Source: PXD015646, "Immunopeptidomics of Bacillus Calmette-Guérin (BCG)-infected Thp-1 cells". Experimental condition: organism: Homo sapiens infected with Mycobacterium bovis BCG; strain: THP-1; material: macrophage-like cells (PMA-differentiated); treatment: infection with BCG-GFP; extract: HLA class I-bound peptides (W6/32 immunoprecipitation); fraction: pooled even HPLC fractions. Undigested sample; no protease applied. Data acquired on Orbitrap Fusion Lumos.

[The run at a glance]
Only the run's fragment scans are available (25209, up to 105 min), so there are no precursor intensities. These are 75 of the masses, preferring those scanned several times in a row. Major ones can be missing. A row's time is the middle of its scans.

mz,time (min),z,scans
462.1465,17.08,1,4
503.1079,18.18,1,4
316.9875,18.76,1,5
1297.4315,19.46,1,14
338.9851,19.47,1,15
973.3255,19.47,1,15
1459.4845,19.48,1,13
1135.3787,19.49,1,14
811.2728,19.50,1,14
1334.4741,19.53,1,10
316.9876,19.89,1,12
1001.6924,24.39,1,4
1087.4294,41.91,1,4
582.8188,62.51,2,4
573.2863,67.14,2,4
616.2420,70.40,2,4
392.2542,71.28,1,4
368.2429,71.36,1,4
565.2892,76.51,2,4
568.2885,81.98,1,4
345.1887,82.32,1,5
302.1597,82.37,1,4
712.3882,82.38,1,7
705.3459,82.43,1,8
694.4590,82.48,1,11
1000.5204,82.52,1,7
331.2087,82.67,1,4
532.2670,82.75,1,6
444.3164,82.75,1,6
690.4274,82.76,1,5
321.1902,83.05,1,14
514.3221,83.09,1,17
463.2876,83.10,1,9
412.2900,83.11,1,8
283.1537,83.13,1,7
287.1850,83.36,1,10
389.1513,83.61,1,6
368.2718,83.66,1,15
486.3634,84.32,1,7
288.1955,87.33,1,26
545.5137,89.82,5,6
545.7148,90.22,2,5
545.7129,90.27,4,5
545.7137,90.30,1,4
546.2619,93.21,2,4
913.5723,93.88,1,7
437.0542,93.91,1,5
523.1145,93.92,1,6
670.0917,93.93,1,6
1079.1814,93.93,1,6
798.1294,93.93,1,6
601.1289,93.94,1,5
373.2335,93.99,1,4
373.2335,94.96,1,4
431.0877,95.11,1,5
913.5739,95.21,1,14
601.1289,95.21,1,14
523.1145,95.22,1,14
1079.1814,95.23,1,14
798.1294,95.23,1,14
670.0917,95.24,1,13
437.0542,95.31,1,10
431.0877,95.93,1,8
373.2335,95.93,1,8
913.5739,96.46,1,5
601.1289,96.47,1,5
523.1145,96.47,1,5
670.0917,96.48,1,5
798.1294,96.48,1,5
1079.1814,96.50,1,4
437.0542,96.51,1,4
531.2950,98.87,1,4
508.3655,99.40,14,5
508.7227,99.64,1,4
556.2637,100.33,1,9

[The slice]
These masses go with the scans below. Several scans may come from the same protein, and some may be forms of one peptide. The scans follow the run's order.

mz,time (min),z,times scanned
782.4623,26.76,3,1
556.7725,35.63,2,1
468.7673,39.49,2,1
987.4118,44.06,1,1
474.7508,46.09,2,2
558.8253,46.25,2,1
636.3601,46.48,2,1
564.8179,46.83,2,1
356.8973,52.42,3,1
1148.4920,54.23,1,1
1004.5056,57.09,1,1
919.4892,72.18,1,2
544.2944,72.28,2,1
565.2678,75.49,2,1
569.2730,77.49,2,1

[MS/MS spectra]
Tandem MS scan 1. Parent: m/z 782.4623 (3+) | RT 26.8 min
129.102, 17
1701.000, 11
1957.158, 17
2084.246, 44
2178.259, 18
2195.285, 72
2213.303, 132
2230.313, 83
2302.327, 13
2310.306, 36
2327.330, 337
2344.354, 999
Best candidate: SSHKTFRIKRFLAKKQKQN (weak, 60%)
From: Large ribosomal subunit protein eL39 (RPL39, P62891, Homo sapiens), if the peptide is right
Annotated peaks: 1701.000 is b14; 1957.158 is b16; 2195.285 is b18-H2O; 2213.303 is b18

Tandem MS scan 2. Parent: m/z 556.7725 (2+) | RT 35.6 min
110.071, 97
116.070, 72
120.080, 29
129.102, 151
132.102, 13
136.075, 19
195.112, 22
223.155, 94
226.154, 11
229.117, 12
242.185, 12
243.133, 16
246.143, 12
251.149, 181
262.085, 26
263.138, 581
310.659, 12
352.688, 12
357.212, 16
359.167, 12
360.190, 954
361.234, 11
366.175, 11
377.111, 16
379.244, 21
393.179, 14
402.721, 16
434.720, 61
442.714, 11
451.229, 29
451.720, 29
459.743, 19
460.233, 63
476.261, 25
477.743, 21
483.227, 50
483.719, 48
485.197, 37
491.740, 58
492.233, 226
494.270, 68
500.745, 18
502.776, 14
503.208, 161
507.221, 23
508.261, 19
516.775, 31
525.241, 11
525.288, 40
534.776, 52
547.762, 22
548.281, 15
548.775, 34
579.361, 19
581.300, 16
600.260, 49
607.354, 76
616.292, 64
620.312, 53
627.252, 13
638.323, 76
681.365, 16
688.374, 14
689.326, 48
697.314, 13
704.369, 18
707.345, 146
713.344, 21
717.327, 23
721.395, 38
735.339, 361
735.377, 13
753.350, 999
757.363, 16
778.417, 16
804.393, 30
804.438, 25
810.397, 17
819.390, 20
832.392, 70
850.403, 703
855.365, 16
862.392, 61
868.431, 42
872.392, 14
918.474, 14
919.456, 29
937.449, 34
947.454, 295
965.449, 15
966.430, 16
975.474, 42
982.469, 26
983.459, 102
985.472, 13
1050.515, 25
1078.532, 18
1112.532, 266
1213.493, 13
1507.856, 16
Best candidate: no reliable match

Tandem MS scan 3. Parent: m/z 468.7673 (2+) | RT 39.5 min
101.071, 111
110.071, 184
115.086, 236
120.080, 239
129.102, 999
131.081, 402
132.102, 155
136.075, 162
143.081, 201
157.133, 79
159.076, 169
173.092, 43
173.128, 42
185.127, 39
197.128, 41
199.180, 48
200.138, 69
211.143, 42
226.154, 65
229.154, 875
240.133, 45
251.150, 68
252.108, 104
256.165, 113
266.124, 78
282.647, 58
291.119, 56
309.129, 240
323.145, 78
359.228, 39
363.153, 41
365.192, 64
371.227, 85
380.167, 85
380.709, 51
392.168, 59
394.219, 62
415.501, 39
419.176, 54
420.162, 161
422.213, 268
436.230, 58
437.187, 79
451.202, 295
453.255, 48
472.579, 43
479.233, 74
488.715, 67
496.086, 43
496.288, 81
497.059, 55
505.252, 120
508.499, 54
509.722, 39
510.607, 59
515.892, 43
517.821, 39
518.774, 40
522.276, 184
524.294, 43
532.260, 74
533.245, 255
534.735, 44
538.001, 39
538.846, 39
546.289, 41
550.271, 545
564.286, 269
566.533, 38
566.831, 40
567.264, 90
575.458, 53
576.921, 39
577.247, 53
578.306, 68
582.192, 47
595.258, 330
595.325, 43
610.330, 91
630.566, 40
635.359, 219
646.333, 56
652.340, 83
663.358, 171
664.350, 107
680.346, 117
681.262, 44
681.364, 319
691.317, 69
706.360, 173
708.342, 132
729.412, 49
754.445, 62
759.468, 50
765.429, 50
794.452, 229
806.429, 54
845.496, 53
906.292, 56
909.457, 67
Best candidate: AAIANHQVL (very strong, 99%)
From: Pre-mRNA-splicing factor ATP-dependent RNA helicase DHX16 (DHX16, O60231, Homo sapiens)
Annotated peaks: 101.071 is Imm-Q; 110.071 is Imm-H; 115.086 is a2; 132.102 is y1; 143.081 is b2; 240.133 is y4-NH3 2+; 256.165 is b3; 359.228 is y3; 496.288 is y4; 578.306 is b6; 610.330 is y5; 681.364 is y6; 706.360 is b7; 794.452 is y7

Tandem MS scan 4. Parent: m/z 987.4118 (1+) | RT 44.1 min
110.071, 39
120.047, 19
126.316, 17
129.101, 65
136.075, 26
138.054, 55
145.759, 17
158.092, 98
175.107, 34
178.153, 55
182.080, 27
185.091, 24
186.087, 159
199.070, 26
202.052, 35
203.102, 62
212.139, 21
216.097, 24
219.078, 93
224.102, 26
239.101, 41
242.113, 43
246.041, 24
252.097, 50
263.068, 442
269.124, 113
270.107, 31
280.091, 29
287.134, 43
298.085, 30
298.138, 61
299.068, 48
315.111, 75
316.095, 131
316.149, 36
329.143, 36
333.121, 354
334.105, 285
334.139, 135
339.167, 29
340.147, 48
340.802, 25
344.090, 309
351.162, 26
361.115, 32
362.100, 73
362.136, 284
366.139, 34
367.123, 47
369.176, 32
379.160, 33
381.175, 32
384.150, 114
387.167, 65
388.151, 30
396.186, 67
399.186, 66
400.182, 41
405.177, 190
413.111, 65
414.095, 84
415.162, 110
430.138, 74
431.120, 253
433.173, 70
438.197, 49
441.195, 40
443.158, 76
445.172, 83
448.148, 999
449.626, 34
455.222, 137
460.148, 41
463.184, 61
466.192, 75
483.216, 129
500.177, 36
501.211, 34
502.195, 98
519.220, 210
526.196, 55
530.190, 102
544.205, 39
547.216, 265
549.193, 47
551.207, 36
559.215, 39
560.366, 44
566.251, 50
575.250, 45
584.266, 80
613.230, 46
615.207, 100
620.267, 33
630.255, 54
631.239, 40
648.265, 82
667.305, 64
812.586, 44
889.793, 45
Best candidate: NAM(+15.99)DVTTGY (very strong, 99%)
From: Outer kinetochore KNL1 complex subunit KNL1 (KNL1, Q8NG31, Homo sapiens)
Annotated peaks: 136.075 is Imm-Y; 158.092 is a2; 182.080 is y1; 186.087 is b2; 239.101 is y2; 269.124 is b3-CH4SO; 298.138 is int DVT-H2O; 316.149 is int DVT; 333.121 is b3; 334.105 is int AM(+15.99)D; 340.147 is y3; 362.136 is int M(+15.99)DV; 384.150 is b4-CH4SO; 430.138 is b4-H2O; 431.120 is b4-NH3; 433.173 is int AM(+15.99)DV; 441.195 is y4; 448.148 is b4; 463.184 is int M(+15.99)DVT; 483.216 is b5-CH4SO; 519.220 is a5; 530.190 is b5-NH3; 547.216 is b5; 584.266 is b6-CH4SO; 620.267 is a6; 630.255 is b6-H2O; 631.239 is b6-NH3; 648.265 is b6

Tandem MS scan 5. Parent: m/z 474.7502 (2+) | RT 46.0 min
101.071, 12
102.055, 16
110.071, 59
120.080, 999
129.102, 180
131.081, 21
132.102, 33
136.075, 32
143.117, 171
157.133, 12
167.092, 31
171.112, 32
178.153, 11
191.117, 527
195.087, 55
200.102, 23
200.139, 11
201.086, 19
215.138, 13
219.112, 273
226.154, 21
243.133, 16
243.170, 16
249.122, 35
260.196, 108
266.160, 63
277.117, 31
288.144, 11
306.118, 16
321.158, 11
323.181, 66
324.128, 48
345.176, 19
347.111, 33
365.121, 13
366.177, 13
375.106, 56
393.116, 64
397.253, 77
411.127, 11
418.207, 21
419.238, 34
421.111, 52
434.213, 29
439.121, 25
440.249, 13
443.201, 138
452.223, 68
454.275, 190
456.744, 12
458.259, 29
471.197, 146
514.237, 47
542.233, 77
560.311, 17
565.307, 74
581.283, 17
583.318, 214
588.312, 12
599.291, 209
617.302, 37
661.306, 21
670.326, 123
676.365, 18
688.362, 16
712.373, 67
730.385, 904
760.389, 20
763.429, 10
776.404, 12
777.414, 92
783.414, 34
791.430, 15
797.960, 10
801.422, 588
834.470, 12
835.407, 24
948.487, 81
Best candidate: FAFEGHKL (very strong, 99%)
From: Vacuolar protein sorting-associated protein 11 homolog (VPS11, Q9H270, Homo sapiens)
Annotated peaks: 102.055 is Imm-E; 110.071 is Imm-H; 120.080 is Imm-F; 132.102 is y1; 167.092 is int GH-CO; 191.117 is a2; 195.087 is int GH; 219.112 is b2; 243.170 is y2-NH3; 249.122 is int FE-CO; 260.196 is y2; 266.160 is int HK; 277.117 is int FE; 306.118 is int EGH-H2O; 323.181 is int GHK; 324.128 is int EGH; 366.177 is b3; 397.253 is y3; 452.223 is int EGHK; 454.275 is y4; 471.197 is int FEGH; 565.307 is y5-H2O; 583.318 is y5; 712.373 is y6-H2O; 730.385 is y6; 783.414 is y7-H2O; 801.422 is y7; 948.487 is prec

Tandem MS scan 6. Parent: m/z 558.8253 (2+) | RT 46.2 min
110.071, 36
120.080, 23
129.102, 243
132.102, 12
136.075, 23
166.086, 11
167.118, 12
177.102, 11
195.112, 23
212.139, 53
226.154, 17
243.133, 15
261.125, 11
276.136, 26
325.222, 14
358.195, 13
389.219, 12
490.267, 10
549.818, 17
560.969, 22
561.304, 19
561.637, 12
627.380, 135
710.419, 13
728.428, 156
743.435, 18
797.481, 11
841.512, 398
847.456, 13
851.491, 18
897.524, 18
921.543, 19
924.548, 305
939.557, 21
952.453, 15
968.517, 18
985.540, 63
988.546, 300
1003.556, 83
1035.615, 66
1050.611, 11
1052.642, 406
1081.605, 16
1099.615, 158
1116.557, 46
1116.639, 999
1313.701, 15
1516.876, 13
Best candidate: KM(+15.99)LTPRIEL (very strong, 99%)
From: Protein mono-ADP-ribosyltransferase PARP9 (PARP9, Q8IXQ6, Homo sapiens)
Annotated peaks: 132.102 is y1; 212.139 is b2-CH4SO; 243.133 is y2-H2O; 276.136 is b2; 325.222 is b3-CH4SO; 389.219 is b3; 490.267 is b4; 549.818 is prec-H2O 2+; 627.380 is y5; 710.419 is y6-H2O; 728.428 is y6; 841.512 is y7; 921.543 is b8-CH4SO; 924.548 is y8-CH4SO; 968.517 is b8-NH3; 985.540 is b8; 988.546 is y8; 1116.639 is prec

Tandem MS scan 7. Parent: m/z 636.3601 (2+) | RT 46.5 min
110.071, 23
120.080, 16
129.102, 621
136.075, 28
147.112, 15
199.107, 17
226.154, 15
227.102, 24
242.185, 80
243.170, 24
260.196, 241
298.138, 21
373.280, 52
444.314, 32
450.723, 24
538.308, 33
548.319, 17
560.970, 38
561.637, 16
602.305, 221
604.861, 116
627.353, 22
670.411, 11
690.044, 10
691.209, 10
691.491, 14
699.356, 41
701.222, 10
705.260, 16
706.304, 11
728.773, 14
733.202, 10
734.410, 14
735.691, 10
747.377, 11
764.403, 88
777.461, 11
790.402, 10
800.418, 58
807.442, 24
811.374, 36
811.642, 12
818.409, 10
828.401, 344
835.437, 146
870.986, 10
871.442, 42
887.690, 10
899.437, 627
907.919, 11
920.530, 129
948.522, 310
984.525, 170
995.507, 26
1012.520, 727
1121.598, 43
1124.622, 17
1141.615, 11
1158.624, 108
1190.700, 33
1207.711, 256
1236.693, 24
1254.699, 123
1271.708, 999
Best candidate: RLM(+15.99)ANPEALKI (very strong, 99%)
From: Guanylate-binding protein 1 (GBP1, P32455, Homo sapiens)
Annotated peaks: 199.107 is int PE-CO; 227.102 is int PE; 242.185 is y2-H2O; 243.170 is y2-NH3; 260.196 is y2; 298.138 is int PEA; 373.280 is y3; 444.314 is y4; 538.308 is b5-CH4SO; 602.305 is b5; 627.353 is prec-H2O 2+; 670.411 is y6; 699.356 is b6; 764.403 is b7-CH4SO; 811.374 is b7-NH3; 828.401 is b7; 835.437 is b8-CH4SO; 871.442 is a8; 899.437 is b8; 948.522 is b9-CH4SO; 984.525 is a9; 1012.520 is b9; 1271.708 is prec

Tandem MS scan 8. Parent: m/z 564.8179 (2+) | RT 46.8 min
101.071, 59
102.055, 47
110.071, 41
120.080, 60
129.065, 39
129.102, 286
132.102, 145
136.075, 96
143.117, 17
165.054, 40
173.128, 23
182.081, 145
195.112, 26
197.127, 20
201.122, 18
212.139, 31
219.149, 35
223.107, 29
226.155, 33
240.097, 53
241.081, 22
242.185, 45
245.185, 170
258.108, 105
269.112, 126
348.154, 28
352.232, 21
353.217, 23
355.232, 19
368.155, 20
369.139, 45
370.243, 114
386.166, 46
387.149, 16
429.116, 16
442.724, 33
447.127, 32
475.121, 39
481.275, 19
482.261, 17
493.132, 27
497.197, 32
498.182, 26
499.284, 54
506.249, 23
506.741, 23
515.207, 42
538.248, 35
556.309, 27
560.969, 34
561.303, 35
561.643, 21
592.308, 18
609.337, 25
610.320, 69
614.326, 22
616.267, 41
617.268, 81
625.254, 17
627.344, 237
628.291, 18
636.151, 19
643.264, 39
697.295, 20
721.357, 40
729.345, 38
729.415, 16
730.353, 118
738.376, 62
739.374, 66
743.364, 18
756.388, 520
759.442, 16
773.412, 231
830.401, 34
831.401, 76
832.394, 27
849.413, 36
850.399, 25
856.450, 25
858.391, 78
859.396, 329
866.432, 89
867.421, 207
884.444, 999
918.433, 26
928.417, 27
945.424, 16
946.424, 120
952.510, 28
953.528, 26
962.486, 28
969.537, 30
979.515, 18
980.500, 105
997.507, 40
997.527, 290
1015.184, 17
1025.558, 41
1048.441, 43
Best candidate: KLQEQEQLL (very strong, 99%)
From: Guanylate-binding protein 1 (GBP1, P32455, Homo sapiens)
Annotated peaks: 101.071 is Imm-Q; 102.055 is Imm-E; 132.102 is y1; 240.097 is int QE-H2O; 242.185 is b2; 245.185 is y2; 258.108 is int QE; 352.232 is b3-H2O; 353.217 is b3-NH3; 355.232 is y3-H2O; 368.155 is int QEQ-H2O; 369.139 is int EQE-H2O; 370.243 is b3; 386.166 is int QEQ; 387.149 is int EQE; 442.724 is b7 2+; 481.275 is b4-H2O; 482.261 is b4-NH3; 499.284 is b4; 515.207 is int QEQE; 609.337 is b5-H2O; 610.320 is b5-NH3; 627.344 is b5; 738.376 is b6-H2O; 756.388 is b6; 856.450 is a7; 866.432 is b7-H2O; 867.421 is b7-NH3; 884.444 is b7; 969.537 is a8; 979.515 is b8-H2O; 980.500 is b8-NH3; 997.527 is b8

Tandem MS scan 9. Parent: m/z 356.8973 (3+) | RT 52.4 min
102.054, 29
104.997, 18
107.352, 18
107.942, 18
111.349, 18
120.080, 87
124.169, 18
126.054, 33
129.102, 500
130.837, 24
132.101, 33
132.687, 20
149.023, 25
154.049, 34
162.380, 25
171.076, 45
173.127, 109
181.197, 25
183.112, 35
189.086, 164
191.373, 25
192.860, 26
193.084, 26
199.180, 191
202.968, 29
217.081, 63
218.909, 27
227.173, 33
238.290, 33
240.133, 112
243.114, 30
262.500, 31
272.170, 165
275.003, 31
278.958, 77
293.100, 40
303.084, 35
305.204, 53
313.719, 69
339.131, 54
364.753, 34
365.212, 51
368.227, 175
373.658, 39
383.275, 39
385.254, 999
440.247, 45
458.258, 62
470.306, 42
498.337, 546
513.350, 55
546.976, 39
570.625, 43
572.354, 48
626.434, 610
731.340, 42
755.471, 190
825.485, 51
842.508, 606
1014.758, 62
Best candidate: LLSEKLPRL (very strong, 99%)
From: TBC1 domain family member 2A (TBC1D2, Q9BYX2, Homo sapiens)
Annotated peaks: 102.054 is Imm-E; 132.101 is y1; 189.086 is int SE-CO; 199.180 is a2; 217.081 is int SE; 227.173 is b2; 305.204 is y5-NH3 2+; 313.719 is y5 2+; 368.227 is y3-NH3; 385.254 is y3; 458.258 is int LSEK; 498.337 is y4; 626.434 is y5; 755.471 is y6; 825.485 is y7-NH3; 842.508 is y7

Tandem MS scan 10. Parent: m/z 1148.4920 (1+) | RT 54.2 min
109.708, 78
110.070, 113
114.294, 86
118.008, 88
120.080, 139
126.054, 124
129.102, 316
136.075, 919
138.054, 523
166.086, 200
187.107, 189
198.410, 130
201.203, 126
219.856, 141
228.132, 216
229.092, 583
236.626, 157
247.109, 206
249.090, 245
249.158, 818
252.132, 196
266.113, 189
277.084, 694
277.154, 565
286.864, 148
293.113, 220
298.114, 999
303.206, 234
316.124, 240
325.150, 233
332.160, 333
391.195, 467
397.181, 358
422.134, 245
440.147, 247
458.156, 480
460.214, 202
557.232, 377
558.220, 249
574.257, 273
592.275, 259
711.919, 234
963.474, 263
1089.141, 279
Best candidate: YLNNSVM(+15.99)EY (very strong, 99%)
From: Cyclin-H (CCNH, P51946, Homo sapiens)
Annotated peaks: 136.075 is Imm-Y; 249.158 is a2; 277.154 is b2; 293.113 is y2-H2O; 298.114 is int NNS-H2O; 316.124 is int NNS; 391.195 is b3; 440.147 is y3-H2O; 458.156 is y3; 557.232 is y4; 574.257 is b5-H2O; 592.275 is b5

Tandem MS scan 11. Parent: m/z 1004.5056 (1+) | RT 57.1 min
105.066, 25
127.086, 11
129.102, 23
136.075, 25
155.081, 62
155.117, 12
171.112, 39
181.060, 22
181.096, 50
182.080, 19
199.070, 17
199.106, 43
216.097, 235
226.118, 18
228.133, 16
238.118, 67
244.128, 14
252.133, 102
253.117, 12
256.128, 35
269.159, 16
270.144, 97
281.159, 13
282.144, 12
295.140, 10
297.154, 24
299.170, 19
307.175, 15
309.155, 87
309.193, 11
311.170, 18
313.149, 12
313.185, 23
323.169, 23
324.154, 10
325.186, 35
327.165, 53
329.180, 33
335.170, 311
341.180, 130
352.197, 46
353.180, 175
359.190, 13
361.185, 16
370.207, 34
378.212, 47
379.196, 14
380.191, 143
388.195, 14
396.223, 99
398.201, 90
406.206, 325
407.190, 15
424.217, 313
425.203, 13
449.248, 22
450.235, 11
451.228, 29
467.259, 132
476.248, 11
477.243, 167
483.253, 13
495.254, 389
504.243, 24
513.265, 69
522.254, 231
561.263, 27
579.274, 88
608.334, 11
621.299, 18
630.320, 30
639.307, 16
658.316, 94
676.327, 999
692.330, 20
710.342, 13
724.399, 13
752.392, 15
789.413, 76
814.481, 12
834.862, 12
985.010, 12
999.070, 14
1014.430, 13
Best candidate: SQIPGPTAAY (very strong, 99%)
From: Liprin-beta-2 (PPFIBP2, Q8ND30, Homo sapiens)
Annotated peaks: 136.075 is Imm-Y; 182.080 is y1; 216.097 is b2; 226.118 is int TAA-H2O; 238.118 is int GPT-H2O; 244.128 is int TAA; 252.133 is int PGP; 253.117 is y2; 256.128 is int GPT; 270.144 is int PTA; 324.154 is y3; 327.165 is int GPTA; 329.180 is b3; 341.180 is int PTAA; 353.180 is int PGPT; 396.223 is int QIPG; 407.190 is y4-H2O; 424.217 is int PGPTA; 425.203 is y4; 483.253 is b5; 495.254 is int PGPTAA; 504.243 is y5-H2O; 522.254 is y5; 561.263 is y6-H2O; 579.274 is y6; 658.316 is y7-H2O; 676.327 is y7; 724.399 is a8; 752.392 is b8; 789.413 is y8

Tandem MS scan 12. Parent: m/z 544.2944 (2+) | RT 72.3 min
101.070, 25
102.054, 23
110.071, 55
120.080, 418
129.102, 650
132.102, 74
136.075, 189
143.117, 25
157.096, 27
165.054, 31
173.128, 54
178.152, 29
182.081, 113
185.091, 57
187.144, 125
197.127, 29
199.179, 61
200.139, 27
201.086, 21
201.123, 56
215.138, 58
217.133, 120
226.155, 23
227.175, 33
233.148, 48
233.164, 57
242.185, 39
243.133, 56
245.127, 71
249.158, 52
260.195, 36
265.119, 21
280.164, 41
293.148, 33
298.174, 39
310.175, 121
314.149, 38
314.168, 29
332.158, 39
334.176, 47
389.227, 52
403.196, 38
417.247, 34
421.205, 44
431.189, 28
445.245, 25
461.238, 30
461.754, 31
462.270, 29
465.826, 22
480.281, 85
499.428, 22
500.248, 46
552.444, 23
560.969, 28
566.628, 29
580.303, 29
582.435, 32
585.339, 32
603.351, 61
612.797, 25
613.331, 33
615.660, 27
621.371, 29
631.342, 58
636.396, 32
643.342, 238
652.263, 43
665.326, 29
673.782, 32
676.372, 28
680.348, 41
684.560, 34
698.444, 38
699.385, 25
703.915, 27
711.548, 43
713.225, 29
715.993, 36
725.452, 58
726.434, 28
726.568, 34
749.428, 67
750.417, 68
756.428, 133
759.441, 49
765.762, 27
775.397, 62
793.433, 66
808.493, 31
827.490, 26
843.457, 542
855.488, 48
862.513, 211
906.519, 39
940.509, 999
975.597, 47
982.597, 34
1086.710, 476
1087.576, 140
Best candidate: FPSIYGLKY (very strong, 99%)
From: Zinc finger protein 512B (ZNF512B, Q96KM6, Homo sapiens)
Annotated peaks: 120.080 is Imm-F; 136.075 is Imm-Y; 157.096 is int PS-CO; 173.128 is int SI-CO; 182.081 is y1; 185.091 is int PS; 201.123 is int SI; 217.133 is a2; 242.185 is int LK; 245.127 is b2; 280.164 is int PSI-H2O; 293.148 is y2-NH3; 298.174 is int PSI; 310.175 is y2; 314.149 is b3-H2O; 332.158 is b3; 334.176 is int IYG; 417.247 is a4; 421.205 is int SIYG; 445.245 is b4; 461.238 is int PSIY; 461.754 is y8-H2O 2+; 462.270 is y4-H2O; 480.281 is y4; 631.342 is int PSIYGL; 643.342 is y5; 665.326 is b6; 756.428 is y6; 843.457 is y7; 940.509 is y8; 1087.576 is prec

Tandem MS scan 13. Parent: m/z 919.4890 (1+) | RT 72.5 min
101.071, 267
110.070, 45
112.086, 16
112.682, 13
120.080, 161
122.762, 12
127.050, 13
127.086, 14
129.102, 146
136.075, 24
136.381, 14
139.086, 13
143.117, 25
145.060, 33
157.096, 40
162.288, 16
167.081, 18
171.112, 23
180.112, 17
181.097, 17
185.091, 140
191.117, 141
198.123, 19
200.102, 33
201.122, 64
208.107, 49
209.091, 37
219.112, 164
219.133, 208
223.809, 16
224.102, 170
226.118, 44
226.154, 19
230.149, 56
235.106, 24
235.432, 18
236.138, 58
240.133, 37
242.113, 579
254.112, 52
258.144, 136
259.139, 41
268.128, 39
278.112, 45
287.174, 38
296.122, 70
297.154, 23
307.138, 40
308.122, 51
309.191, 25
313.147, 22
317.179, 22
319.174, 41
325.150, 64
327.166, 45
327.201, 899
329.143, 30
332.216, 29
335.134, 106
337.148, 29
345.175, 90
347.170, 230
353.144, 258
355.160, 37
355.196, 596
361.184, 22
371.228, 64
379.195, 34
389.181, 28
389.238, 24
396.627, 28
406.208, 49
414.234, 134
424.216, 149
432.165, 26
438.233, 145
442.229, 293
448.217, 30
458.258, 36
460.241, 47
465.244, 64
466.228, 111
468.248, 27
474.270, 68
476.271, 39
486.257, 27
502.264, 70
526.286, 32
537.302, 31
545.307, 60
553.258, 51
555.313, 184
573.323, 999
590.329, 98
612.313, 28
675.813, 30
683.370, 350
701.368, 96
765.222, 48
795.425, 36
Best candidate: FAQPSGLSL (very strong, 99%)
From: NHL repeat-containing protein 2 (NHLRC2, Q8NBF2, Homo sapiens)
Annotated peaks: 101.071 is Imm-Q; 120.080 is Imm-F; 191.117 is a2; 201.122 is y2-H2O; 219.112 is b2; 219.133 is y2; 224.102 is int PSG-H2O; 240.133 is int SGL-H2O; 242.113 is int PSG; 258.144 is int SGL; 297.154 is int AQP; 313.147 is int QPS; 319.174 is a3; 332.216 is y3; 345.175 is int SGLS; 347.170 is b3; 355.196 is int PSGL; 371.228 is y4-H2O; 389.238 is y4; 442.229 is int PSGLS; 458.258 is y5-H2O; 476.271 is y5; 555.313 is y6-H2O; 573.323 is y6; 683.370 is y7-H2O

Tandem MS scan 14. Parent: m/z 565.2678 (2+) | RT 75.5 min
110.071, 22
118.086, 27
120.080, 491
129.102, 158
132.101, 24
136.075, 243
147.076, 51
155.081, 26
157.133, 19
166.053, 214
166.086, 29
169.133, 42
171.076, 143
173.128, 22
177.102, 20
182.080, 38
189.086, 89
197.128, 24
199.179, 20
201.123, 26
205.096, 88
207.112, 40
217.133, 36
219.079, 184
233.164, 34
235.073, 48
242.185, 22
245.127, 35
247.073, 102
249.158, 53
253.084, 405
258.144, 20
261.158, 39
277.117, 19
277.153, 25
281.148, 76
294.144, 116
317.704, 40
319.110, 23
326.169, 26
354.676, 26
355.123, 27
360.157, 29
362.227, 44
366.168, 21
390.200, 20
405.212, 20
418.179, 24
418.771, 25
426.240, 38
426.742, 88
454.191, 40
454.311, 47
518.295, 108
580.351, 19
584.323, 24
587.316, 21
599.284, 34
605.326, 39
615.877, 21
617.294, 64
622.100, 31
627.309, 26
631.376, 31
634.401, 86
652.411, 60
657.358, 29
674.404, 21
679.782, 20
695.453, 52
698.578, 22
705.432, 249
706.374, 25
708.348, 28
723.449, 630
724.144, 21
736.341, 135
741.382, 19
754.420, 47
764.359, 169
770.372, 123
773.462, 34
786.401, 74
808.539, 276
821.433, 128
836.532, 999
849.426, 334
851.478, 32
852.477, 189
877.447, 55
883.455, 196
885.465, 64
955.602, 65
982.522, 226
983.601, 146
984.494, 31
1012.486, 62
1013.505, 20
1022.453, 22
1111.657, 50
Best candidate: DMIKEFISM(+15.99) (very strong, 99%)
From: Peroxisomal ATPase PEX1 (PEX1, O43933, Homo sapiens)
Annotated peaks: 120.080 is Imm-F; 166.053 is y1; 189.086 is y2-CH4SO; 219.079 is a2; 235.073 is y2-H2O; 247.073 is b2; 253.084 is y2; 360.157 is b3; 366.168 is y3; 390.200 is int EFI; 405.212 is int KEF; 518.295 is int IKEF; 599.284 is b5-H2O; 617.294 is b5; 706.374 is y6-CH4SO; 764.359 is b6; 770.372 is y6; 877.447 is b7; 883.455 is y7

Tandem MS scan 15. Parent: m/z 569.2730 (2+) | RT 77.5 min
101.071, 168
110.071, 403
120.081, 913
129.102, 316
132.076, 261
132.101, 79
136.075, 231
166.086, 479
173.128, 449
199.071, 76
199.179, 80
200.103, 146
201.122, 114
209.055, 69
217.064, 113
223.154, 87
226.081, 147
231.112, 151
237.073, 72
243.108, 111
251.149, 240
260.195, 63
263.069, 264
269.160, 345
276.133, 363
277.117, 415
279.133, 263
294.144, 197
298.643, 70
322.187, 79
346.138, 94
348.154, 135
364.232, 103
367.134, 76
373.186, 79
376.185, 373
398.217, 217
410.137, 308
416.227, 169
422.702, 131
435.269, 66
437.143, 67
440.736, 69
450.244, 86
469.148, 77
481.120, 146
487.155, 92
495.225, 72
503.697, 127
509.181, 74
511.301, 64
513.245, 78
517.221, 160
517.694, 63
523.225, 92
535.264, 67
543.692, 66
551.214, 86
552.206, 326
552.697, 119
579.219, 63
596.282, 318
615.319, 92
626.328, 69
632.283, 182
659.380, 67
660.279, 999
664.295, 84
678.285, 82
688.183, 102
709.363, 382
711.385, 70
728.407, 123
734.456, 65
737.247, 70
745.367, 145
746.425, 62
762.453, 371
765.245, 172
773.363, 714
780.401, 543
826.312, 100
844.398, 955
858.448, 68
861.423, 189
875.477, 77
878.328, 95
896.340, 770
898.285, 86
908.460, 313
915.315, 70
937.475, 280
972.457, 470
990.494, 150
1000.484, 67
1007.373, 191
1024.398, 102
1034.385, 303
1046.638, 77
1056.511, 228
Best candidate: M(+15.99)DFIHIAQF (very strong, 99%)
From: TBC1 domain family member 12 (TBC1D12, O60347, Homo sapiens)
Annotated peaks: 101.071 is Imm-Q; 110.071 is Imm-H; 120.081 is Imm-F; 166.086 is y1; 199.071 is b2-CH4SO; 263.069 is b2; 276.133 is y2-H2O; 277.117 is y2-NH3; 294.144 is y2; 322.187 is int HIA; 346.138 is b3-CH4SO; 348.154 is y3-NH3; 364.232 is int IHI; 376.185 is int DFI; 398.217 is int FIH; 410.137 is b3; 422.702 is b7 2+; 435.269 is int IHIA; 450.244 is int HIAQ; 495.225 is a4; 511.301 is int FIHI; 513.245 is int DFIH; 523.225 is b4; 596.282 is b5-CH4SO; 615.319 is y5; 632.283 is a5; 660.279 is b5; 709.363 is b6-CH4SO; 711.385 is y6-NH3; 728.407 is y6; 745.367 is a6; 773.363 is b6; 780.401 is b7-CH4SO; 844.398 is b7; 858.448 is y7-NH3; 875.477 is y7; 908.460 is b8-CH4SO; 972.457 is b8; 990.494 is y8

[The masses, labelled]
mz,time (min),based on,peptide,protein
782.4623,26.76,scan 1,SSHKTFRIKRFLAKKQKQN (uncertain),"RPL39, if the peptide is right"
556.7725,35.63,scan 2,unlabelled,-
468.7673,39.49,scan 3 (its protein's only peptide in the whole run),AAIANHQVL,DHX16 (rests on one peptide)
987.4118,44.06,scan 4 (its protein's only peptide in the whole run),NAM(+15.99)DVTTGY,KNL1 (rests on one peptide)
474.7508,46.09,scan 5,FAFEGHKL,VPS11
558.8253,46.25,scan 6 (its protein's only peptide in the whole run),KM(+15.99)LTPRIEL,PARP9 (rests on one peptide)
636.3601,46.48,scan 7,RLM(+15.99)ANPEALKI,GBP1
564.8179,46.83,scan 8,KLQEQEQLL,GBP1
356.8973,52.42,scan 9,LLSEKLPRL,TBC1D2
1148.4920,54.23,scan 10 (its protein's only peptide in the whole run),YLNNSVM(+15.99)EY,CCNH (rests on one peptide)
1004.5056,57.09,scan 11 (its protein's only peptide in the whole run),SQIPGPTAAY,PPFIBP2 (rests on one peptide)
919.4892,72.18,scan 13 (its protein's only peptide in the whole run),FAQPSGLSL,NHLRC2 (rests on one peptide)
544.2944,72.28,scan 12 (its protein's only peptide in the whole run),FPSIYGLKY,ZNF512B (rests on one peptide)
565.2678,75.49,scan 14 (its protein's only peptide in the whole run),DMIKEFISM(+15.99),PEX1 (rests on one peptide)
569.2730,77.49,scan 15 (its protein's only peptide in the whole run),M(+15.99)DFIHIAQF,TBC1D12 (rests on one peptide)

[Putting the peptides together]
- Scans 7 and 8: 2 peptides of Guanylate-binding protein 1 (GBP1, P32455, Homo sapiens). These scans cover residues 20-30 and 553-561 of its 592 residues.